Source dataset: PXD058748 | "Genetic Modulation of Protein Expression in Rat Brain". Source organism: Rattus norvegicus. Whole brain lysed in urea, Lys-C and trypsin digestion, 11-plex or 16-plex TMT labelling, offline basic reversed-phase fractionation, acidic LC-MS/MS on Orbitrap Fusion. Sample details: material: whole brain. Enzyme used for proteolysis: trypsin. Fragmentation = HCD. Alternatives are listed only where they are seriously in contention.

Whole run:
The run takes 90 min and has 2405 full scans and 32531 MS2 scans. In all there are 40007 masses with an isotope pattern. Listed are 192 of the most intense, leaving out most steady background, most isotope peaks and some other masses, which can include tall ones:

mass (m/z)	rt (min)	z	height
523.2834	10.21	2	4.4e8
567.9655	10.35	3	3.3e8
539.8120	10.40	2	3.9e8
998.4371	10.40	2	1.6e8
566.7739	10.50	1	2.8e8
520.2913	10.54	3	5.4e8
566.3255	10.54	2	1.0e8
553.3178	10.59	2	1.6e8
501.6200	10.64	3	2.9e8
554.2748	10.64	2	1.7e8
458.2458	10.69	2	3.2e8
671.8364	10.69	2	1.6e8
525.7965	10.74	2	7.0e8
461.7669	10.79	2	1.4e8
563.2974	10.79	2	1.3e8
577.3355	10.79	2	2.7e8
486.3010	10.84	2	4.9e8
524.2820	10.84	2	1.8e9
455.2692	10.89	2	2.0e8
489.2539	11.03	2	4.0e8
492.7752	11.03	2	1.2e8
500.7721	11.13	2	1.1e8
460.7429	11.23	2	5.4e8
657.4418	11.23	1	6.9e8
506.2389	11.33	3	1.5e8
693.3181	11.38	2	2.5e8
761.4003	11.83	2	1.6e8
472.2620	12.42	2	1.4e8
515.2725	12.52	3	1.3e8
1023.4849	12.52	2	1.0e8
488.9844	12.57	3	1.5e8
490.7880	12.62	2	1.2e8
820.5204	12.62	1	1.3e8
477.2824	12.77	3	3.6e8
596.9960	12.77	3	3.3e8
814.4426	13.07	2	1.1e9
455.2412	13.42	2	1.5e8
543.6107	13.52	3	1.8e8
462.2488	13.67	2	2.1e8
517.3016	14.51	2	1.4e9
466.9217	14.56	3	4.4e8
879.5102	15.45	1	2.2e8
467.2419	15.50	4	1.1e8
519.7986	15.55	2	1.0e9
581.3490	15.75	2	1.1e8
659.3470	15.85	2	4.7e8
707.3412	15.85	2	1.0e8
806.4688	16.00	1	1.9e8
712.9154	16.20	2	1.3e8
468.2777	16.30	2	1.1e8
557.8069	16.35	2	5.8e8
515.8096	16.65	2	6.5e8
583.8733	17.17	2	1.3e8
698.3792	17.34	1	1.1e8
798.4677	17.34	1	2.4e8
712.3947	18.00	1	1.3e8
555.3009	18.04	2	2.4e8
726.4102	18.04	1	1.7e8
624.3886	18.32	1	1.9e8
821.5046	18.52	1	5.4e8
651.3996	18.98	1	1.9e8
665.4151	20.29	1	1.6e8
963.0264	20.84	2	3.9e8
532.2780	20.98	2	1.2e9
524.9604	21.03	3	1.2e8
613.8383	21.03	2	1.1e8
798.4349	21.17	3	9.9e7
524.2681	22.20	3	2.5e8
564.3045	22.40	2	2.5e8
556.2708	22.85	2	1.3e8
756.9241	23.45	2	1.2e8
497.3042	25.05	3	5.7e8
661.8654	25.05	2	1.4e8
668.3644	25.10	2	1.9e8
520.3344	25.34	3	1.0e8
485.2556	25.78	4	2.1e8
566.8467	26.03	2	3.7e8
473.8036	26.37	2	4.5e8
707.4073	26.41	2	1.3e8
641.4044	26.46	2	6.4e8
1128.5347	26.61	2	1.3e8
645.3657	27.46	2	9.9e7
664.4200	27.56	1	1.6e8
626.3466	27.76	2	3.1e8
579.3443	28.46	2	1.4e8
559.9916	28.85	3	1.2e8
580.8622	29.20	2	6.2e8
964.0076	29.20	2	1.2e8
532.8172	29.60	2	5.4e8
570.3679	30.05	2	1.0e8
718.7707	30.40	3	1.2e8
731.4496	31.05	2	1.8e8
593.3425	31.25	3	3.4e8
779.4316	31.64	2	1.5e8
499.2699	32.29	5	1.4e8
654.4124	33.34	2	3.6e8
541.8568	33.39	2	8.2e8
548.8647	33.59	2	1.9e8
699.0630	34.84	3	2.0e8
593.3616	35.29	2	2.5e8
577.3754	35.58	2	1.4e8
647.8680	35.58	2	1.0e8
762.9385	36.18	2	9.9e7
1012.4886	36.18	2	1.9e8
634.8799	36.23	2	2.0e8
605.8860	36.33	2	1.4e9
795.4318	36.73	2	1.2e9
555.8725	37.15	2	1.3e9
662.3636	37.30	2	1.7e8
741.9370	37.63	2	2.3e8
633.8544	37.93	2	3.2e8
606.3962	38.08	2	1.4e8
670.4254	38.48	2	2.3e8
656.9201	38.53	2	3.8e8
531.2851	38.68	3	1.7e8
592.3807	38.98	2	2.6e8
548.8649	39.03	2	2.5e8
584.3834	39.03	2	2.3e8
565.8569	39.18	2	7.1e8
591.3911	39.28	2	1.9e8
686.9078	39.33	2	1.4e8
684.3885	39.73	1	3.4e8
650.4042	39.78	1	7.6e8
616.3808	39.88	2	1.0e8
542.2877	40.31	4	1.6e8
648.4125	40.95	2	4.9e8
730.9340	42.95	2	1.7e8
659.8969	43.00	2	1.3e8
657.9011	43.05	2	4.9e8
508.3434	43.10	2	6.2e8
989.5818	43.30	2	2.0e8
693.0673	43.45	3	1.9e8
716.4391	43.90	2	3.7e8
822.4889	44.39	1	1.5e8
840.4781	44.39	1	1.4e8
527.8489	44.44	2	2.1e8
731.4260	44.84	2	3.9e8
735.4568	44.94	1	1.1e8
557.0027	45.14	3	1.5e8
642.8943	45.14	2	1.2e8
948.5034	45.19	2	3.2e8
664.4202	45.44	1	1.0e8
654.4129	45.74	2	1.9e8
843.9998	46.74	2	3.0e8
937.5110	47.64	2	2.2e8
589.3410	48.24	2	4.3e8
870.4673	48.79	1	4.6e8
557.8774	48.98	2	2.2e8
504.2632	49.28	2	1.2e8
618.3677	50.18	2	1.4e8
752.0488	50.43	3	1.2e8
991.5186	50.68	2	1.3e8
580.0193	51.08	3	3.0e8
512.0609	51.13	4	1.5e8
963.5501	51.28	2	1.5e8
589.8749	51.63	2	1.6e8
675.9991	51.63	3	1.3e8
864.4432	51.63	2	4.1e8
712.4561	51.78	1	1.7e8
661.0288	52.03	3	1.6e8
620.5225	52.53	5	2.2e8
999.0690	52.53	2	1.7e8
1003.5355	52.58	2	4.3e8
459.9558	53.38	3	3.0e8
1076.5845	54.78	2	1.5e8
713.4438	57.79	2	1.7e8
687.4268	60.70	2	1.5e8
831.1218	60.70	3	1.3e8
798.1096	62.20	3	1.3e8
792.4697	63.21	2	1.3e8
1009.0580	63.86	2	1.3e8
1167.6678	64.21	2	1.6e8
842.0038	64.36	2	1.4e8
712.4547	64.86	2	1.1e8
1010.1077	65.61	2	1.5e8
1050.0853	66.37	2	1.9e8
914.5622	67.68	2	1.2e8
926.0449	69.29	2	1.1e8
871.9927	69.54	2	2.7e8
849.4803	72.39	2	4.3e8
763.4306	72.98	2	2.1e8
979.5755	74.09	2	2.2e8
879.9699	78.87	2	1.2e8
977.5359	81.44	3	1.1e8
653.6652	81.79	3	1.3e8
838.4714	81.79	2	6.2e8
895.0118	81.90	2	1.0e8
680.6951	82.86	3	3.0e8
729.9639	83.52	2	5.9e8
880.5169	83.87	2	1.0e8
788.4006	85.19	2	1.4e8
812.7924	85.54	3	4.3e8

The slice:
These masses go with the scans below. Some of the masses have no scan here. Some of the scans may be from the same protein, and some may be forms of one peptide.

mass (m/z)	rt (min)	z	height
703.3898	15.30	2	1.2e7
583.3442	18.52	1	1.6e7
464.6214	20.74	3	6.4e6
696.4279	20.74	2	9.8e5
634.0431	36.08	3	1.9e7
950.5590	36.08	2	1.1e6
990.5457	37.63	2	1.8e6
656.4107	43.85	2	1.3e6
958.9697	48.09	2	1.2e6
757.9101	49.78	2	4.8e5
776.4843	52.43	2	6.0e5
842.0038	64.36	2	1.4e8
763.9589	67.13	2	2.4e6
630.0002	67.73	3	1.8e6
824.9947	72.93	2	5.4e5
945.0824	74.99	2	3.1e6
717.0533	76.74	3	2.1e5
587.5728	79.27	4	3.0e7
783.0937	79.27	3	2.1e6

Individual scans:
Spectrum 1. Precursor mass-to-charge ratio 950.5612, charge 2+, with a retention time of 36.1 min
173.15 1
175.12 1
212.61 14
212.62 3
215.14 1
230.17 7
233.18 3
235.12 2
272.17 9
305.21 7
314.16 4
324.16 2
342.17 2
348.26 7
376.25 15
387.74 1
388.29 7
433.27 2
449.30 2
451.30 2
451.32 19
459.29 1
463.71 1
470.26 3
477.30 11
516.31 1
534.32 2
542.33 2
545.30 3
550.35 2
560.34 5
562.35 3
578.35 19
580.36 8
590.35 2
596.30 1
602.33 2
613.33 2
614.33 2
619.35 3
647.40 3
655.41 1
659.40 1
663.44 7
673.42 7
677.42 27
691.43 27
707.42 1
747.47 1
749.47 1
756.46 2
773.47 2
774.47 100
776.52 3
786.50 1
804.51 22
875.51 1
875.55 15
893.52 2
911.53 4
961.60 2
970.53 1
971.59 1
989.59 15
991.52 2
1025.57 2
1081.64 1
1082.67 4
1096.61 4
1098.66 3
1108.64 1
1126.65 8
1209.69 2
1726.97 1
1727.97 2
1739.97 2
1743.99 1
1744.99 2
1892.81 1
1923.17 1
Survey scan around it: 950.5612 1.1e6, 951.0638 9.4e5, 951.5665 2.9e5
Hits: {"(tmtpro)-ATTLIANHPPEK(tmtpro)": "99%"}
From: Arylsulfatase B (Arsb, P50430)
Ion assignments: 215.14 = TL internal | 235.12 = HP internal | 305.21 = intact tag | 324.16 = PPE internal | 348.26 = a1 | 376.25 = b1 | 449.30 = a2 | 451.32 = y1 | 459.29 = b2-H2O | 477.30 = b2 | 550.35 = a3 | 560.34 = b3-H2O | 562.35 = y2-H2O | 578.35 = b3 | 580.36 = y2 | 659.40 = y3-H2O | 663.44 = a4 | 673.42 = b4-H2O | 677.42 = y3 | 691.43 = b4 | 756.46 = y4-H2O | 774.47 = y4 | 776.52 = a5 | 786.50 = b5-H2O | 804.51 = b5 | 875.55 = b6 | 893.52 = y5-H2O | 911.53 = y5 | 961.60 = a7 | 971.59 = b7-H2O | 989.59 = b7 | 1025.57 = y6 | 1096.61 = y7 | 1098.66 = a8 | 1108.64 = b8-H2O | 1126.65 = b8 | 1209.69 = y8

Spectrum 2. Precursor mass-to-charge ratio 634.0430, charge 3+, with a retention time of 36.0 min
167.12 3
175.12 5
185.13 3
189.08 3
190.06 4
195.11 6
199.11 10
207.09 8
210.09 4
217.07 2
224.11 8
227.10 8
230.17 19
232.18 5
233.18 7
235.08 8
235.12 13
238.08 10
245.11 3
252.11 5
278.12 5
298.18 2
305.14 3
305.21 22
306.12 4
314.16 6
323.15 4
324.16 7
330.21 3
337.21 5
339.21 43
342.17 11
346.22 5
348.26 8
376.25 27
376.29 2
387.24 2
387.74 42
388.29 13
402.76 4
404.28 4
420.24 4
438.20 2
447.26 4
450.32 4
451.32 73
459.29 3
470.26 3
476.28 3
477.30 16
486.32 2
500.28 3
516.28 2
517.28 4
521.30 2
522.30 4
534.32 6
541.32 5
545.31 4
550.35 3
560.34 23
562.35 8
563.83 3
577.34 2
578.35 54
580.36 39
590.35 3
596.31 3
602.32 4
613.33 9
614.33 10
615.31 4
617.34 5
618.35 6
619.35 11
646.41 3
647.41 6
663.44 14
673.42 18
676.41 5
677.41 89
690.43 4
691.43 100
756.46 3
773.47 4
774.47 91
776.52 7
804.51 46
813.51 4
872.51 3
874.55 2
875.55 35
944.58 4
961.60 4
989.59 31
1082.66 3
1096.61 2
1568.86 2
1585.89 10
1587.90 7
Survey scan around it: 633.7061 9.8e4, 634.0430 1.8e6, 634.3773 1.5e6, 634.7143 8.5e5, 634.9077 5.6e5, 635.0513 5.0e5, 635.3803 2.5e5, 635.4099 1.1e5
Same neutral mass as scan 1, in a different charge state and at about the same time. The peaks in common include that scan's b5, b6, b7, y1, y2, y3, y4 and y7.
Hits: {"(tmtpro)-ATTLIANHPPEK(tmtpro)": "99%"}
From: Arylsulfatase B (Arsb, P50430)
Ion assignments: 167.12 = PP-CO internal | 185.13 = IA internal | 195.11 = PP internal | 199.11 = PE-CO internal | 224.11 = NH-CO internal | 227.10 = PE internal | 235.12 = HP internal | 252.11 = NH internal | 305.21 = intact tag | 323.15 = ANH internal | 324.16 = PPE internal | 330.21 = y3-H2O(2+) | 339.21 = y3(2+) | 348.26 = a1 | 376.25 = b1 | 387.74 = y4(2+) | 447.26 = y5-H2O(2+) | 451.32 = y1 | 459.29 = b2-H2O | 477.30 = b2 | 550.35 = a3 | 560.34 = b3-H2O | 562.35 = y2-H2O | 563.83 = b8(2+) | 578.35 = b3 | 580.36 = y2 | 663.44 = a4 | 673.42 = b4-H2O | 677.41 = y3 | 691.43 = b4 | 756.46 = y4-H2O | 774.47 = y4 | 776.52 = a5 | 804.51 = b5 | 875.55 = b6 | 961.60 = a7 | 989.59 = b7 | 1096.61 = y7

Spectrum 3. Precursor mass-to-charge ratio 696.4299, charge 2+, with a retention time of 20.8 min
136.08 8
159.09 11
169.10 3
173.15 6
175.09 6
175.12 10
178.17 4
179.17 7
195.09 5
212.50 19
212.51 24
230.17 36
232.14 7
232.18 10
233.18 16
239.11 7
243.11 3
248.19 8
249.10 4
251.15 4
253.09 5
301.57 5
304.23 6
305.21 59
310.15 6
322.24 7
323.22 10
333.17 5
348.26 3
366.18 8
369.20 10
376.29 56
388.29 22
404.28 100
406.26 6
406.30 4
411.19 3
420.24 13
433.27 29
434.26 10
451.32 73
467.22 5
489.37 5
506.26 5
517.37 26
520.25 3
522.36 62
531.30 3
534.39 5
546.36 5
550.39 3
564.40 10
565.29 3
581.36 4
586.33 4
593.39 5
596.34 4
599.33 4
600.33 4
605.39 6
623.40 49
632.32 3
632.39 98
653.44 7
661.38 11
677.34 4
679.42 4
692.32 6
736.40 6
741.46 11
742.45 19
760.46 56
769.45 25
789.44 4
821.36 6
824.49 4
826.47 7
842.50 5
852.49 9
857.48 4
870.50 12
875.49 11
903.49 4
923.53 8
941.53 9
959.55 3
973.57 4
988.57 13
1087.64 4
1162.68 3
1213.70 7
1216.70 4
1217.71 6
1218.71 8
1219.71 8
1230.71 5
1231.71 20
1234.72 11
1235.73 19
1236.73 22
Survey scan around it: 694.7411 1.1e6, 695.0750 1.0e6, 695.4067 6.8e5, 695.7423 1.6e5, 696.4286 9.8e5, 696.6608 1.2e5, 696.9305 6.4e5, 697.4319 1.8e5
Hits: {"(tmtpro)-VLDHTAK(tmtpro)": "99%"}
From: Sacsin (Sacs, D4A1D3)
Ion assignments: 239.11 = HT internal | 253.09 = DH internal | 305.21 = intact tag | 310.15 = HTA internal | 366.18 = LDH internal | 376.29 = a1 | 404.28 = b1 | 451.32 = y1 | 467.22 = LDHT internal | 489.37 = a2 | 517.37 = b2 | 522.36 = y2 | 605.39 = y3-H2O | 623.40 = y3 | 632.39 = b3 | 741.46 = a4 | 742.45 = y4-H2O | 760.46 = y4 | 769.45 = b4 | 842.50 = a5 | 852.49 = b5-H2O | 857.48 = y5-H2O | 870.50 = b5 | 875.49 = y5 | 923.53 = b6-H2O | 941.53 = b6 | 988.57 = y6

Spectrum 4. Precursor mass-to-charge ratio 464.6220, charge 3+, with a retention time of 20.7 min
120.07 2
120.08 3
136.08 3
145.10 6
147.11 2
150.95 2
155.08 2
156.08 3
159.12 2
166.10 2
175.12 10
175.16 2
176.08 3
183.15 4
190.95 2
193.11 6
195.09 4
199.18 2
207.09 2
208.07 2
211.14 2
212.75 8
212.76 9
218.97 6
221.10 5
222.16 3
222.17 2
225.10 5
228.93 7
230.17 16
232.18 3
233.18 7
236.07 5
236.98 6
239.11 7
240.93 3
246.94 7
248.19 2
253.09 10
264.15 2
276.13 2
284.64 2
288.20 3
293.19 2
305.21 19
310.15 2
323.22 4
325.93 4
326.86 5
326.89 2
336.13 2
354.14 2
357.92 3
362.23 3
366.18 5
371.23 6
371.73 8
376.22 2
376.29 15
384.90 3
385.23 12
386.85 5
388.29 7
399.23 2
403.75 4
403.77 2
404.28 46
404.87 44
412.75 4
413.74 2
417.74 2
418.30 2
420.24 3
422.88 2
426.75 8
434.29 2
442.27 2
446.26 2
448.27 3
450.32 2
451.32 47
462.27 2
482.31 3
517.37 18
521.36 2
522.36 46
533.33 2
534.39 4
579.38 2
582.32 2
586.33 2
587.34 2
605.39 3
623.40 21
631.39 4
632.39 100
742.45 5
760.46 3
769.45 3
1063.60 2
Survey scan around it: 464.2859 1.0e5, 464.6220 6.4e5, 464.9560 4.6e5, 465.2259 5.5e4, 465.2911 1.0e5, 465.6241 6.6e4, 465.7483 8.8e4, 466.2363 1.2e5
Same neutral mass as scan 3, at another charge and at about the same time. The peaks in common include scan 3's b1, b2, b3, b4, y1, y2, y3 and y4.
Hits: {"(tmtpro)-VLDHTAK(tmtpro)": "98%"}
From: Sacsin (Sacs, D4A1D3)
Ion assignments: 221.10 = HT-H2O internal | 225.10 = DH-CO internal | 239.11 = HT internal | 253.09 = DH internal | 305.21 = intact tag | 310.15 = HTA internal | 336.13 = DHT-H2O internal | 354.14 = DHT internal | 366.18 = LDH internal | 371.73 = y4-H2O(2+) | 376.22 = b4-H2O(2+) | 376.29 = a1 | 385.23 = b4(2+) | 404.28 = b1 | 426.75 = b5-H2O(2+) | 434.29 = y1-NH3 | 451.32 = y1 | 462.27 = b6-H2O(2+) | 517.37 = b2 | 522.36 = y2 | 605.39 = y3-H2O | 623.40 = y3 | 632.39 = b3 | 742.45 = y4-H2O | 760.46 = y4 | 769.45 = b4

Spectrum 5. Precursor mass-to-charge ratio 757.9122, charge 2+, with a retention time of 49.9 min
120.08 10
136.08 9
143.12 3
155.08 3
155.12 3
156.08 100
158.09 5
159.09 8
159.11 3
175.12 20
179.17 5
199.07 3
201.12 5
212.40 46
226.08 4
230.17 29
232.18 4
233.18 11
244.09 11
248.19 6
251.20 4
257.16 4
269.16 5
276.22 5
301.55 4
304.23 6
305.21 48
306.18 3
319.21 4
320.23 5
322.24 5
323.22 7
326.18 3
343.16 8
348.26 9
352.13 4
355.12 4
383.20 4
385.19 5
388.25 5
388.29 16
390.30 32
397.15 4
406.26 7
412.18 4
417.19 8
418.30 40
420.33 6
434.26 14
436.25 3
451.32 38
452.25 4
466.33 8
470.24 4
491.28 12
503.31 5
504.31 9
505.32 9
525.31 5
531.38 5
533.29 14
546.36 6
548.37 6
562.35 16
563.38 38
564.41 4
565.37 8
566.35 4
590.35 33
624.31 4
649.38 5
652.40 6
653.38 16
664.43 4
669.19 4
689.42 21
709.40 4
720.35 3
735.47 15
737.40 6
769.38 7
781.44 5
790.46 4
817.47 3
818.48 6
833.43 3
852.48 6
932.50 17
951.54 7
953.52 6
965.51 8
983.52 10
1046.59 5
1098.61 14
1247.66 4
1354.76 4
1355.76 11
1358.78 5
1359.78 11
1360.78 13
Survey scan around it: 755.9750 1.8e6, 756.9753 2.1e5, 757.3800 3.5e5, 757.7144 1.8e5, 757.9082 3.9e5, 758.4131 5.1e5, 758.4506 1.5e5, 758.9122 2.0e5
Hits: {"(tmtpro)-EGVVQDLSGGIH": "99%"}
From: Lactosylceramide alpha-2,3-sialyltransferase (St3gal5, Q68G12)
Ion assignments: 156.08 = y1 | 269.16 = y2 | 305.21 = intact tag | 326.18 = y3 | 343.16 = VQD internal | 383.20 = y4 | 406.26 = a1 | 434.26 = b1 | 470.24 = y5 | 491.28 = b2 | 562.35 = a3 | 590.35 = b3 | 689.42 = b4 | 817.47 = b5 | 932.50 = b6

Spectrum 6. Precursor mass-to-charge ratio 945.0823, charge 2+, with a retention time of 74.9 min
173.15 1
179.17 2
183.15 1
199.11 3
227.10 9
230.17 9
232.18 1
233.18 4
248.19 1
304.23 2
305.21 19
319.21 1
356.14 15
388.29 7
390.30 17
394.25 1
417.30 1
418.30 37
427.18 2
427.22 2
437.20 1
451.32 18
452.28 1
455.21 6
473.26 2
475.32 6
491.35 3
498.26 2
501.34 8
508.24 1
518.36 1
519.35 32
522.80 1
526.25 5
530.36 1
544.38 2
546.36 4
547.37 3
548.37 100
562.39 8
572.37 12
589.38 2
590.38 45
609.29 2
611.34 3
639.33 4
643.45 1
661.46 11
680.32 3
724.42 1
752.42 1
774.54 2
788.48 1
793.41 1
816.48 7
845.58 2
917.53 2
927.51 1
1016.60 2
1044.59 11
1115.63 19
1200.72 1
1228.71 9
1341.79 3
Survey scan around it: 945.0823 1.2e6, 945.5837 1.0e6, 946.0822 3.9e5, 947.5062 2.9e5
Hits: {"(tmtpro)-LTAPEEVALLPK(tmtpro)": "99%"}
From: 5-formyltetrahydrofolate cyclo-ligase (Mthfs, A0ABK0LXC0)
Ion assignments: 199.11 = PE-CO internal | 227.10 = PE internal | 305.21 = intact tag | 356.14 = PEE internal | 390.30 = a1 | 418.30 = b1 | 427.18 = APEE internal | 451.32 = y1 | 455.21 = PEEV internal | 491.35 = a2 | 501.34 = b2-H2O | 519.35 = b2 | 526.25 = PEEVA internal | 530.36 = y2-H2O | 548.37 = y2 | 562.39 = a3 | 572.37 = b3-H2O | 590.38 = b3 | 639.33 = PEEVAL internal | 643.45 = y3-H2O | 661.46 = y3 | 774.54 = y4 | 788.48 = a5 | 816.48 = b5 | 845.58 = y5 | 927.51 = b6-H2O | 1016.60 = a7 | 1044.59 = b7 | 1115.63 = b8 | 1200.72 = a9 | 1228.71 = b9 | 1341.79 = b10

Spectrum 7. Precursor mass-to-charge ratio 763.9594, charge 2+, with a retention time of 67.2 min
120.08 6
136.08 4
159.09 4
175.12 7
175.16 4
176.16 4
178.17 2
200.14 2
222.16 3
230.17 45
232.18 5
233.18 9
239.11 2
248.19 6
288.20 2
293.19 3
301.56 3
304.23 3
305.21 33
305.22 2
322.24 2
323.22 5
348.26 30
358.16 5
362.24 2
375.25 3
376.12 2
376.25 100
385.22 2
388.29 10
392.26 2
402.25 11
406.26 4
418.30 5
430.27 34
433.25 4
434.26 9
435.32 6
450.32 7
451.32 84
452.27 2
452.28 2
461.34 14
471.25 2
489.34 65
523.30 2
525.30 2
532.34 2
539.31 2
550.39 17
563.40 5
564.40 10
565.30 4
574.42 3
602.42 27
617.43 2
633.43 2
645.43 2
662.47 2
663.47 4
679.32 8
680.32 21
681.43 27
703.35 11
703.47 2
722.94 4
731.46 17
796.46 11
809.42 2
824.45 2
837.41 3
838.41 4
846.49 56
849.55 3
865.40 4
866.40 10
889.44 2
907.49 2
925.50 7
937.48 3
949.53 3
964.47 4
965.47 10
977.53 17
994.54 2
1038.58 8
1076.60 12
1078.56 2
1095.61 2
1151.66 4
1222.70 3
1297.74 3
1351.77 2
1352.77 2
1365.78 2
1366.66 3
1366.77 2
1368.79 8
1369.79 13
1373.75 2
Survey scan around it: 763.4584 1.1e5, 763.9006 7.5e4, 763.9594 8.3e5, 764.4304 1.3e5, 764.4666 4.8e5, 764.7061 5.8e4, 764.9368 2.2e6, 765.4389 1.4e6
Hits: {"(tmtpro)-AILEDMVK(tmtpro)": "99%"}
From: Long-chain-fatty-acid--CoA ligase 1 (Acsl1, P18163)
Ion assignments: 305.21 = intact tag | 348.26 = a1 | 358.16 = LED internal | 376.12 = EDM internal | 376.25 = b1 | 451.32 = y1 | 461.34 = a2 | 471.25 = ILED internal | 489.34 = b2 | 550.39 = y2 | 574.42 = a3 | 602.42 = b3 | 681.43 = y3 | 703.47 = a4 | 731.46 = b4 | 796.46 = y4 | 846.49 = b5 | 907.49 = y5-H2O | 925.50 = y5 | 949.53 = a6 | 977.53 = b6 | 1038.58 = y6 | 1076.60 = b7 | 1151.66 = y7

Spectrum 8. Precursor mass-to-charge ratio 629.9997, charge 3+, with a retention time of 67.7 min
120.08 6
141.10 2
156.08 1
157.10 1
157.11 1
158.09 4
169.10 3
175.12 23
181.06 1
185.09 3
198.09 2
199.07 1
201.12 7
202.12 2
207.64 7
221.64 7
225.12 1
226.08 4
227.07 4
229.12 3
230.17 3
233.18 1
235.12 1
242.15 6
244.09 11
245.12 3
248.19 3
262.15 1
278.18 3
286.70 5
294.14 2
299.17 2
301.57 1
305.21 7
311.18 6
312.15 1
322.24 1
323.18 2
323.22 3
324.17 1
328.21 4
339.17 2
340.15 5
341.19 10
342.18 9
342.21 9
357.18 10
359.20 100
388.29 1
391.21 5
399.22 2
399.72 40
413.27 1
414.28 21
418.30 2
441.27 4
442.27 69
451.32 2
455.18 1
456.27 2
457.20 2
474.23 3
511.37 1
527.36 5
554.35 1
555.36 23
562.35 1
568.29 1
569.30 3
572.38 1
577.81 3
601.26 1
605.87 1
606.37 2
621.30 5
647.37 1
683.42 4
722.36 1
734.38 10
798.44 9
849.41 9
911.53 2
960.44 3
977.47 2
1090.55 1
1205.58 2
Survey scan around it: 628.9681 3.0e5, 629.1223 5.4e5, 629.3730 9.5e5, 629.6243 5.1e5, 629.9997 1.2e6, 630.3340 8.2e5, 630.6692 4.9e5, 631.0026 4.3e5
Hits: {"(tmtpro)-HLQDLQDLFDPSR": "99%"}
From: a variant or close relative of Rap guanine nucleotide exchange factor 2 (Rapgef2, F1M386)
Ion assignments: 120.08 = F immonium | 157.10 = PS-CO internal | 157.11 = y1-H2O | 158.09 = y1-NH3 | 175.12 = y1 | 185.09 = PS internal | 201.12 = DL-CO internal | 221.64 = b1(2+) | 229.12 = DL internal | 242.15 = LQ internal | 244.09 = QD internal | 245.12 = y2-NH3 | 262.15 = y2 | 278.18 = b2(2+) | 305.21 = intact tag | 341.19 = y3-H2O | 342.18 = y3-NH3 | 342.21 = b3(2+) | 357.18 = LQD internal | 359.20 = y3 | 391.21 = b4-NH3(2+) | 399.72 = b4(2+) | 414.28 = a1 | 442.27 = b1 | 456.27 = b5(2+) | 457.20 = y4-NH3 | 474.23 = y4 | 527.36 = a2 | 555.36 = b2 | 569.30 = b7-NH3(2+) | 577.81 = b7(2+) | 621.30 = y5 | 683.42 = b3 | 734.38 = y6 | 798.44 = b4 | 849.41 = y7 | 911.53 = b5 | 960.44 = y8-NH3 | 977.47 = y8 | 1090.55 = y9 | 1205.58 = y10

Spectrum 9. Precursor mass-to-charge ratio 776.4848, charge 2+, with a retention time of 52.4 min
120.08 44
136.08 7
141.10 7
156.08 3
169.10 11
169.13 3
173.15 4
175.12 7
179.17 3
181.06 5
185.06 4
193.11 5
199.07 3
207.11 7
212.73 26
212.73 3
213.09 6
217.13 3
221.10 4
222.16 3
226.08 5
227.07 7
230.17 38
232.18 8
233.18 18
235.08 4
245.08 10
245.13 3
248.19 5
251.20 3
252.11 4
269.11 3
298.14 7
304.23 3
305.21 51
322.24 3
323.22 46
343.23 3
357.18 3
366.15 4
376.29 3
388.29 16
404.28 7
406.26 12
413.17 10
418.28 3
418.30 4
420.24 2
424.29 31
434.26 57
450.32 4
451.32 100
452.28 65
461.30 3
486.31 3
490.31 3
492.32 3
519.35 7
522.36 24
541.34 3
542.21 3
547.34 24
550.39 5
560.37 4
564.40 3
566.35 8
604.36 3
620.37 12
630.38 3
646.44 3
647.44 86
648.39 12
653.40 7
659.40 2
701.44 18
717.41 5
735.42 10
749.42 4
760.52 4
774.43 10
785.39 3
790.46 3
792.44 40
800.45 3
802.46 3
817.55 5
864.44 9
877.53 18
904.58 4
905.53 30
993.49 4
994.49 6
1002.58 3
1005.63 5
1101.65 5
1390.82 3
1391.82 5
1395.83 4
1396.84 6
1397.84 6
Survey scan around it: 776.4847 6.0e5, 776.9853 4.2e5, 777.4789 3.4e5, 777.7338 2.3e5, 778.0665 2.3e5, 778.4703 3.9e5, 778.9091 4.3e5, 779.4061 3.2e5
Hits: {"(tmtpro)-EITSGLPVK(tmtpro)": "99%"}
From: Amyloid protein-binding protein 2 (Appbp2, A5HK05)
Ion assignments: 305.21 = intact tag | 406.26 = a1 | 434.26 = b1 | 451.32 = y1 | 519.35 = a2 | 547.34 = b2 | 550.39 = y2 | 630.38 = b3-H2O | 647.44 = y3 | 648.39 = b3 | 717.41 = b4-H2O | 735.42 = b4 | 760.52 = y4 | 774.43 = b5-H2O | 792.44 = b5 | 817.55 = y5 | 877.53 = a6 | 904.58 = y6 | 905.53 = b6 | 1002.58 = b7 | 1005.63 = y7 | 1101.65 = b8

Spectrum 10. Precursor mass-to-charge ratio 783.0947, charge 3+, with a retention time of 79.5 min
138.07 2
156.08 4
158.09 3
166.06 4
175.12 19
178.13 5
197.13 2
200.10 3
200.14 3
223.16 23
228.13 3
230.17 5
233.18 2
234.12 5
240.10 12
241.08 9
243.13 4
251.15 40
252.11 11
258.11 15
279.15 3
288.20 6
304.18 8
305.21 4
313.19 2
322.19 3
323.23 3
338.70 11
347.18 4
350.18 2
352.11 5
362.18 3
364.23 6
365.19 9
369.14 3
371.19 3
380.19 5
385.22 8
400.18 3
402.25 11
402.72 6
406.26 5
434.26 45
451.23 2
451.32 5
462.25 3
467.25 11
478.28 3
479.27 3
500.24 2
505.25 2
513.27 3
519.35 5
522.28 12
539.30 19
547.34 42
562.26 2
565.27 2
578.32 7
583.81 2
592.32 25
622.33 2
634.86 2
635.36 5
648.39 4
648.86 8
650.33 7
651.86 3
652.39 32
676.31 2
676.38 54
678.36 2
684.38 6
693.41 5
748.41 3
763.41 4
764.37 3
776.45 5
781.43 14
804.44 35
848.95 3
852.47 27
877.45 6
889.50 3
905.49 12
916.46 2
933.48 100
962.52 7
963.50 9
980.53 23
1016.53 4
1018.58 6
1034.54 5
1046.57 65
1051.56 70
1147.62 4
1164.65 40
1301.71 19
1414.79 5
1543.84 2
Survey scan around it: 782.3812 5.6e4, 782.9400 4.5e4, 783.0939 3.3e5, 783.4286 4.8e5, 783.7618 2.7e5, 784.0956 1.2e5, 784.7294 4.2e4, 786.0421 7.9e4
Hits: {"(tmtpro)-EIEQELHLAQAEIHNLR": "99%"}
From: Coiled-coil domain containing 136 (Ccdc136, D4AAR7)
Ion assignments: 158.09 = y1-NH3 | 175.12 = y1 | 200.10 = AQ internal | 200.14 = NL-CO internal | 223.16 = LH-CO internal | 228.13 = NL internal | 240.10 = EQ-H2O internal | 243.13 = IE internal | 251.15 = LH internal | 252.11 = HN internal | 258.11 = EQ internal | 288.20 = y2 | 305.21 = intact tag | 313.19 = LAQ internal | 322.19 = HLA internal | 362.18 = ELH-H2O internal | 364.23 = LHL internal | 365.19 = IHN internal | 371.19 = IEQ internal | 380.19 = ELH internal | 385.22 = y3-NH3 | 400.18 = AQAE internal | 402.25 = y3 | 406.26 = a1 | 434.26 = b1 | 451.23 = AEIH internal | 478.28 = IHNL internal | 500.24 = IEQE internal | 519.35 = a2 | 522.28 = y4-NH3 | 539.30 = y4 | 547.34 = b2 | 592.32 = b7(2+) | 635.36 = y5-NH3 | 648.39 = a3 | 648.86 = b8(2+) | 652.39 = y5 | 676.38 = b3 | 684.38 = b9(2+) | 748.41 = b10(2+) | 776.45 = a4 | 781.43 = y6 | 804.44 = b4 | 852.47 = y7 | 905.49 = a5 | 916.46 = b5-NH3 | 933.48 = b5 | 962.52 = y8-H2O | 963.50 = y8-NH3 | 980.53 = y8 | 1018.58 = a6 | 1034.54 = y9-NH3 | 1046.57 = b6 | 1051.56 = y9 | 1147.62 = y10-NH3 | 1164.65 = y10 | 1301.71 = y11 | 1414.79 = y12 | 1543.84 = y13

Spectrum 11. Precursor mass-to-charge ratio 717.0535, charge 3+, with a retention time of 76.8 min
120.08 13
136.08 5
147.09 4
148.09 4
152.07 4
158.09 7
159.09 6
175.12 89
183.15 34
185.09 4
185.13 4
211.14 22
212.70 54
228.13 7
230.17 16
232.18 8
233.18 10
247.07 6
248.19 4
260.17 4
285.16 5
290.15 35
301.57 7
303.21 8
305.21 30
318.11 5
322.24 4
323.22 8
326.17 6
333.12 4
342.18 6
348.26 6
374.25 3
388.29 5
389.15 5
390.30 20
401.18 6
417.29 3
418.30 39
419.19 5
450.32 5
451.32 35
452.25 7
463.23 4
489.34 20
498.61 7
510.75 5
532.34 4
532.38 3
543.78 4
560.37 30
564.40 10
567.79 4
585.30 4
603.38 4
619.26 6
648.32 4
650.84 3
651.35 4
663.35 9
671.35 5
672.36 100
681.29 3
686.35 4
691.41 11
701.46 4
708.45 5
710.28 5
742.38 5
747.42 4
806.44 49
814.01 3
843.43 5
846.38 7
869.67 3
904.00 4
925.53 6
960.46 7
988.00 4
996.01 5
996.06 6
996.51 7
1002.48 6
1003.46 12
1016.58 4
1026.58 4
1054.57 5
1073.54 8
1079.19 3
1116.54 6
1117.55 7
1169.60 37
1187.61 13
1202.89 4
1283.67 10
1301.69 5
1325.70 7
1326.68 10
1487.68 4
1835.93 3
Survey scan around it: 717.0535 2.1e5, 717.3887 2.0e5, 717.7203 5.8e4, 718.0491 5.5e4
Hits: {"(tmtpro)-IAAMDPIIC(cam)TALREDR": "99%"}
From: 4'-phosphopantetheine phosphatase (Pank4, Q923S8)
Ion assignments: 158.09 = y1-NH3 | 175.12 = y1 | 183.15 = PI-CO internal | 185.13 = AL internal | 211.14 = PI internal | 247.07 = MD internal | 290.15 = y2 | 305.21 = intact tag | 318.11 = AMD internal | 326.17 = DPI internal | 333.12 = C(cam)TA internal | 389.15 = AAMD internal | 390.30 = a1 | 401.18 = y3-H2O | 418.30 = b1 | 419.19 = y3 | 489.34 = b2 | 510.75 = y8(2+) | 532.38 = a3 | 560.37 = b3 | 663.35 = y11-H2O(2+) | 671.35 = y5-NH3 | 672.36 = y11(2+) | 691.41 = b4 | 742.38 = y6-NH3 | 806.44 = b5 | 843.43 = y7-NH3 | 1002.48 = y8-H2O | 1003.46 = y8-NH3 | 1016.58 = b7 | 1116.54 = y9-NH3 | 1117.55 = y9-NH3 M+1 | 1325.70 = y11-H2O | 1326.68 = y11-NH3

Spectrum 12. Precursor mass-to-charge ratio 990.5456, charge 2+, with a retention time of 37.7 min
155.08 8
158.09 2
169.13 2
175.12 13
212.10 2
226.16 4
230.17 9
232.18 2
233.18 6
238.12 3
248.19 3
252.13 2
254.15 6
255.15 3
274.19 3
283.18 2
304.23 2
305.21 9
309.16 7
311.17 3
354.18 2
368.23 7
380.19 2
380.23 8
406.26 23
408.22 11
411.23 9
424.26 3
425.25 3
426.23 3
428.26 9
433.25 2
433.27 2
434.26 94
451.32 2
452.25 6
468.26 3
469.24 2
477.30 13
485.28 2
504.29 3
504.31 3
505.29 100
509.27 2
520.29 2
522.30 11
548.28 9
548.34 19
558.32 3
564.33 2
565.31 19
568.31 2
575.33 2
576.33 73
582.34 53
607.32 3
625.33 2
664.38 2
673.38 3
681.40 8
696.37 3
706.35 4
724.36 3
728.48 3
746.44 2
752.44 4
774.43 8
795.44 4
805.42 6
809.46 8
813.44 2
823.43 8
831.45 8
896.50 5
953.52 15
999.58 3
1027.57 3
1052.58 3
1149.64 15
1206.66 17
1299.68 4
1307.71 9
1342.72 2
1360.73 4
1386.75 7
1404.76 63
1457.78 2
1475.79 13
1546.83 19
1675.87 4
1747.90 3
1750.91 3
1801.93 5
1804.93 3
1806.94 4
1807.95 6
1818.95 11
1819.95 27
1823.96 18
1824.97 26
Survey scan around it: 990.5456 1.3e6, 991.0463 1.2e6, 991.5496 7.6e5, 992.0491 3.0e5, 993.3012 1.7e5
Hits: {"(tmtpro)-EAAPTGPVGSGAVPGPGVR": "99%"}
From: Neuronal tyrosine-phosphorylated phosphoinositide-3-kinase adaptor 1 (Nyap1, D3ZDP7)
Ion assignments: 155.08 = GP internal | 158.09 = y1-NH3 | 175.12 = y1 | 212.10 = GPG internal | 252.13 = PGP internal | 254.15 = GPV internal | 274.19 = y2 | 305.21 = intact tag | 309.16 = PGPG internal | 311.17 = GPVG internal | 406.26 = a1 | 408.22 = PGPGV internal | 411.23 = y4-NH3 | 428.26 = y4 | 434.26 = b1 | 452.25 = PTGPV internal | 468.26 = y5-NH3 | 469.24 = PVGSGA internal | 477.30 = a2 | 485.28 = y5 | 505.29 = b2 | 509.27 = PTGPVG internal | 548.34 = a3 | 558.32 = b3-H2O | 565.31 = y6-NH3 | 575.33 = y13(2+) | 576.33 = b3 | 582.34 = y6 | 664.38 = y7-NH3 | 673.38 = b4 | 681.40 = y7 | 746.44 = a5 | 752.44 = y8 | 774.43 = b5 | 809.46 = y9 | 813.44 = b6-H2O | 831.45 = b6 | 896.50 = y10 | 953.52 = y11 | 999.58 = a8 | 1027.57 = b8 | 1052.58 = y12 | 1149.64 = y13 | 1206.66 = y14 | 1299.68 = b12 | 1307.71 = y15 | 1386.75 = y16-H2O | 1404.76 = y16 | 1457.78 = y17-H2O | 1475.79 = y17 | 1546.83 = y18

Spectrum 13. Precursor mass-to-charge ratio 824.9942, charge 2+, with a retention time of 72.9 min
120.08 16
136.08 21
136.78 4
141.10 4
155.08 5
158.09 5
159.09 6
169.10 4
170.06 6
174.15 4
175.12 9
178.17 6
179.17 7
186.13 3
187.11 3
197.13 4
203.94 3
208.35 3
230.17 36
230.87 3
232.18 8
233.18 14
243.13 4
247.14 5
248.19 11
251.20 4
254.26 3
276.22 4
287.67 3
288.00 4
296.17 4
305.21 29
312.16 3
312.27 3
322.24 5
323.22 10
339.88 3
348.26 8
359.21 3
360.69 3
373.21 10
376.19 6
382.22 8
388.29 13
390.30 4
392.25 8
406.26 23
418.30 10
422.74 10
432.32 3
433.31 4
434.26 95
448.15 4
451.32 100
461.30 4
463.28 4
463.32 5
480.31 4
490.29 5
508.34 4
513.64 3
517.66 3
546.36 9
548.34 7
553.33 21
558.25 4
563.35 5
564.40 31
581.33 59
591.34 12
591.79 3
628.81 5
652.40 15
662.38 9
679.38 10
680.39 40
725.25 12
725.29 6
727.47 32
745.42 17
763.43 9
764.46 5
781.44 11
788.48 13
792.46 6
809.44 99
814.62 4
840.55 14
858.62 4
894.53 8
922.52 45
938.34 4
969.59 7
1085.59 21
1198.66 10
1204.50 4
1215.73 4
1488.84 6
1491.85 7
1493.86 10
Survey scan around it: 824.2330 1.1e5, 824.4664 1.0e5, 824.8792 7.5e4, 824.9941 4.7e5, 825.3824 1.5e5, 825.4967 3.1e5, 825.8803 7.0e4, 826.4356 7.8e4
Hits: {"(tmtpro)-EFVEIYIK(tmtpro)": "99%"}
From: Syndetin (Vps50, F1LSG8)
Ion assignments: 120.08 = F immonium | 136.08 = Y immonium | 243.13 = EI internal | 247.14 = FV internal | 305.21 = intact tag | 376.19 = FVE internal | 406.26 = a1 | 433.31 = y1-H2O | 434.26 = b1 | 451.32 = y1 | 553.33 = a2 | 564.40 = y2 | 581.33 = b2 | 652.40 = a3 | 662.38 = b3-H2O | 680.39 = b3 | 727.47 = y3 | 781.44 = a4 | 809.44 = b4 | 840.55 = y4 | 894.53 = a5 | 922.52 = b5 | 969.59 = y5 | 1085.59 = b6 | 1198.66 = b7 | 1215.73 = y7

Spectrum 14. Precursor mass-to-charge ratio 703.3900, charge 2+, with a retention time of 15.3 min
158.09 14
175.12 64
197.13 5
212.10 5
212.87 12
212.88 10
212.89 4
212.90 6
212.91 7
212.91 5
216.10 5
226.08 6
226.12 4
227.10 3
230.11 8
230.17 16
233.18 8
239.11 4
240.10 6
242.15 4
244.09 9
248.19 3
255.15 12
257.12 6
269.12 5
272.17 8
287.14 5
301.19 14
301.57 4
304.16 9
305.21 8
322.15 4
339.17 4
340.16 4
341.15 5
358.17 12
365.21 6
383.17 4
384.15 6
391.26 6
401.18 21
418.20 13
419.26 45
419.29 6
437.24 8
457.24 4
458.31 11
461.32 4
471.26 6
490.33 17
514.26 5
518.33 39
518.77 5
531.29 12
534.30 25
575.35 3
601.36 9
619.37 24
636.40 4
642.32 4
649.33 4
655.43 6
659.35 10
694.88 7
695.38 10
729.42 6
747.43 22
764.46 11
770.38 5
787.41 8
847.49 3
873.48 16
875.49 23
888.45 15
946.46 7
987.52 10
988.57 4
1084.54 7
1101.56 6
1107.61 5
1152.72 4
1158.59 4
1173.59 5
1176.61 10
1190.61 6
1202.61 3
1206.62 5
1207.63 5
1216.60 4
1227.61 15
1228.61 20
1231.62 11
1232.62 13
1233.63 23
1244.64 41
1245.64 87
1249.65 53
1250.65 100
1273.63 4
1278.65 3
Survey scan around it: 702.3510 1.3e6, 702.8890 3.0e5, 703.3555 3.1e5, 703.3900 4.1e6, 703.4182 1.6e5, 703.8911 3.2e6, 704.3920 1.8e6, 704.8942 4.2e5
Hits: {"(tmtpro)-NVTQQINER": "99%"}
From: Rho guanine nucleotide exchange factor 9 (Arhgef9, Q9QX73)
Ion assignments: 158.09 = y1-NH3 | 175.12 = y1 | 287.14 = y2-NH3 | 304.16 = y2 | 305.21 = intact tag | 340.16 = TQQ-H2O internal | 358.17 = TQQ internal | 391.26 = a1 | 401.18 = y3-NH3 | 418.20 = y3 | 419.26 = b1 | 457.24 = VTQQ internal | 471.26 = TQQI internal | 490.33 = a2 | 514.26 = y4-NH3 | 518.33 = b2 | 531.29 = y4 | 601.36 = b3-H2O | 619.37 = b3 | 642.32 = y5-NH3 | 659.35 = y5 | 694.88 = precursor-NH3(2+) | 695.38 = precursor-NH3(2+) M+1 | 729.42 = b4-H2O | 747.43 = b4 | 770.38 = y6-NH3 | 787.41 = y6 | 847.49 = a5 | 875.49 = b5 | 888.45 = y7 | 987.52 = y8 | 988.57 = b6
Probable co-eluting peptide: (tmtpro)-RPAEDYVPR (2+), giving 272.17 = y2 | 534.30 = y4 | 649.33 = y5 | 873.48 = b5 | 946.46 = y8

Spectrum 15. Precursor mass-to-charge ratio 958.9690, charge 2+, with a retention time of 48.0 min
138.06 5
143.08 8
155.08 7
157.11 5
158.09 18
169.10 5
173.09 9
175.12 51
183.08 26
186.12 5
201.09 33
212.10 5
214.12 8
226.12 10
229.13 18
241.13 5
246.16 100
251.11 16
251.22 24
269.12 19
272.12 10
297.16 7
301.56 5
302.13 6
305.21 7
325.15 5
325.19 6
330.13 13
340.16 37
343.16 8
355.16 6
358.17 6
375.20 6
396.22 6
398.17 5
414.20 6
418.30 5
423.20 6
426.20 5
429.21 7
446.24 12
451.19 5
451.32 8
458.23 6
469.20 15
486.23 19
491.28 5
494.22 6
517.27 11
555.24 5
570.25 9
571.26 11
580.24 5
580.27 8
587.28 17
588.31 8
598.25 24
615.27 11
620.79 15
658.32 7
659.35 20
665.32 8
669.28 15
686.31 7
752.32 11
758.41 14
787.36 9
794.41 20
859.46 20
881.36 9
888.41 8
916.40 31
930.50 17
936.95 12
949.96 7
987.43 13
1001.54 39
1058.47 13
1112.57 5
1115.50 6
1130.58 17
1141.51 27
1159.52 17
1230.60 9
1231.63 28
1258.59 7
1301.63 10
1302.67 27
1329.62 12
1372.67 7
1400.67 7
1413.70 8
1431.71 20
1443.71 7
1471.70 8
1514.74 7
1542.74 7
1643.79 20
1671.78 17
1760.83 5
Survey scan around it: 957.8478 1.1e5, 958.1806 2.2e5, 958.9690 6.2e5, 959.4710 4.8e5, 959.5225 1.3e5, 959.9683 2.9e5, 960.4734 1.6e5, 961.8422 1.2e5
Hits: {"(ac)-SAEREATEAATVAAAAEAR": "99%"}
From: Synaptic vesicle membrane protein VAT-1 homolog (Vat1, Q3MIE4)
Ion assignments: 143.08 = AA internal | 157.11 = y1-H2O | 158.09 = y1-NH3 | 173.09 = a2 | 175.12 = y1 | 183.08 = b2-H2O | 201.09 = b2 | 214.12 = AAA internal | 229.13 = y2-NH3 | 246.16 = y2 | 272.12 = EAA internal | 302.13 = a3 | 330.13 = b3 | 343.16 = AAAE internal | 358.17 = y3-NH3 | 375.20 = y3 | 429.21 = y4-NH3 | 446.24 = y4 | 458.23 = a4 | 469.20 = b4-NH3 | 486.23 = b4 | 494.22 = b9(2+) | 517.27 = y5 | 571.26 = b11-H2O(2+) | 580.27 = b11(2+) | 587.28 = a5 | 588.31 = y6 | 598.25 = b5-NH3 | 615.27 = b5 | 620.79 = b12-H2O(2+) | 658.32 = a6 | 659.35 = y7 | 665.32 = b13(2+) | 669.28 = b6-NH3 | 686.31 = b6 | 758.41 = y8 | 787.36 = b7 | 794.41 = y16(2+) | 859.46 = y9 | 888.41 = a8 | 916.40 = b8 | 930.50 = y10 | 949.96 = precursor-H2O(2+) | 987.43 = b9 | 1001.54 = y11 | 1058.47 = b10 | 1112.57 = y12-H2O | 1130.58 = y12 | 1141.51 = b11-H2O | 1159.52 = b11 | 1230.60 = a12 | 1231.63 = y13 | 1258.59 = b12 | 1301.63 = a13 | 1302.67 = y14 | 1329.62 = b13 | 1372.67 = a14 | 1400.67 = b14 | 1413.70 = y15-H2O | 1431.71 = y15 | 1443.71 = a15 | 1471.70 = b15 | 1514.74 = a16 | 1542.74 = b16 | 1643.79 = a17 | 1671.78 = b17

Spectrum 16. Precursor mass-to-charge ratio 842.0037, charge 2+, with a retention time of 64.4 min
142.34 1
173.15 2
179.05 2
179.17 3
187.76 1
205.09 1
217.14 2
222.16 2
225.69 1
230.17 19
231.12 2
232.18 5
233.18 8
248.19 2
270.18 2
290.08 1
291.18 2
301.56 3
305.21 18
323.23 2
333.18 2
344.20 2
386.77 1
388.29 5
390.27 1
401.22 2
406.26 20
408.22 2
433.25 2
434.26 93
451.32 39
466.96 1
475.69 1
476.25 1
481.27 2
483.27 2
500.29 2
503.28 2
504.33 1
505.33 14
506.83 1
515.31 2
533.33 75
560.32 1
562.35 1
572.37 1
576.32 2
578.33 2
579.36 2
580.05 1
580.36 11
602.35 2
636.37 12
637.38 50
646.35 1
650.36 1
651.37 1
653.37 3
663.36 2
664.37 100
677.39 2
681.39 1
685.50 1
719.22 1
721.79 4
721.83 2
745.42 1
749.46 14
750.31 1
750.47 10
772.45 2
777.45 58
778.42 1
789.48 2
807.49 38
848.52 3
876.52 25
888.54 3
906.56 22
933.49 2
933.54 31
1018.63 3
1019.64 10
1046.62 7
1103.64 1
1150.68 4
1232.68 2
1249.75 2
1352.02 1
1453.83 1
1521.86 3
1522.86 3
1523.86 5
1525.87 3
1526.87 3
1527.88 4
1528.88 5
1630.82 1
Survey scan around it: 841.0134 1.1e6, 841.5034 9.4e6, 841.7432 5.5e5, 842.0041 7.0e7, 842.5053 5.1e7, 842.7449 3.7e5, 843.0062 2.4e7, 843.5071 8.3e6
Hits: {"(tmtpro)-EVMIVGIGEK(tmtpro)": "99%"}
From: ATP synthase F(1) complex subunit gamma, mitochondrial (Atp5f1c, P35435)
Ion assignments: 231.12 = VM internal | 270.18 = IVG internal | 305.21 = intact tag | 344.20 = VMI internal | 401.22 = MIVG internal | 406.26 = a1 | 434.26 = b1 | 451.32 = y1 | 505.33 = a2 | 515.31 = b2-H2O | 533.33 = b2 | 562.35 = y2-H2O | 580.36 = y2 | 636.37 = a3 | 637.38 = y3 | 646.35 = b3-H2O | 664.37 = b3 | 749.46 = a4 | 750.47 = y4 | 777.45 = b4 | 789.48 = y5-H2O | 807.49 = y5 | 848.52 = a5 | 876.52 = b5 | 888.54 = y6-H2O | 906.56 = y6 | 933.54 = b6 | 1018.63 = a7 | 1019.64 = y7 | 1046.62 = b7 | 1103.64 = b8 | 1150.68 = y8 | 1232.68 = b9 | 1249.75 = y9

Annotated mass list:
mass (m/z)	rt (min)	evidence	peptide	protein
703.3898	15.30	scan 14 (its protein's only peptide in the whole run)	(tmtpro)-NVTQQINER	Arhgef9 (rests on one peptide)
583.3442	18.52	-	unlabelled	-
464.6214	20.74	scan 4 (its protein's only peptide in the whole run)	(tmtpro)-VLDHTAK(tmtpro)	Sacs (rests on one peptide)
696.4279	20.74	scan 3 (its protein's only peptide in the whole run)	(tmtpro)-VLDHTAK(tmtpro)	Sacs (rests on one peptide)
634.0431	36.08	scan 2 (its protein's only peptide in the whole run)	(tmtpro)-ATTLIANHPPEK(tmtpro)	Arsb (rests on one peptide)
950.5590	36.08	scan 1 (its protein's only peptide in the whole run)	(tmtpro)-ATTLIANHPPEK(tmtpro)	Arsb (rests on one peptide)
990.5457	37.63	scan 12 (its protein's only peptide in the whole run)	(tmtpro)-EAAPTGPVGSGAVPGPGVR	Nyap1 (rests on one peptide)
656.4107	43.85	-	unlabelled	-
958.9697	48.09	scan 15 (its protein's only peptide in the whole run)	(ac)-SAEREATEAATVAAAAEAR	Vat1 (rests on one peptide)
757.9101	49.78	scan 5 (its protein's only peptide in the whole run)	(tmtpro)-EGVVQDLSGGIH	St3gal5 (rests on one peptide)
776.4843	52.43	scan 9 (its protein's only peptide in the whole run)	(tmtpro)-EITSGLPVK(tmtpro)	Appbp2 (rests on one peptide)
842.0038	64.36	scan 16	(tmtpro)-EVMIVGIGEK(tmtpro)	Atp5f1c
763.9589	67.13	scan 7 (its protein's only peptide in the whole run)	(tmtpro)-AILEDMVK(tmtpro)	Acsl1 (rests on one peptide)
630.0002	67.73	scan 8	(tmtpro)-HLQDLQDLFDPSR	a variant or close relative of Rapgef2
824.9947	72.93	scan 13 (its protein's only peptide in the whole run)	(tmtpro)-EFVEIYIK(tmtpro)	Vps50 (rests on one peptide)
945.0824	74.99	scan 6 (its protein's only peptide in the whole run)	(tmtpro)-LTAPEEVALLPK(tmtpro)	Mthfs (rests on one peptide)
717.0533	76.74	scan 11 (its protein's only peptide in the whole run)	(tmtpro)-IAAMDPIIC(cam)TALREDR	Pank4 (rests on one peptide)
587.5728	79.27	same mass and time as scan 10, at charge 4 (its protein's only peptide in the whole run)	(tmtpro)-EIEQELHLAQAEIHNLR	Ccdc136 (rests on one peptide)
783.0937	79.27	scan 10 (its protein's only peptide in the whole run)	(tmtpro)-EIEQELHLAQAEIHNLR	Ccdc136 (rests on one peptide)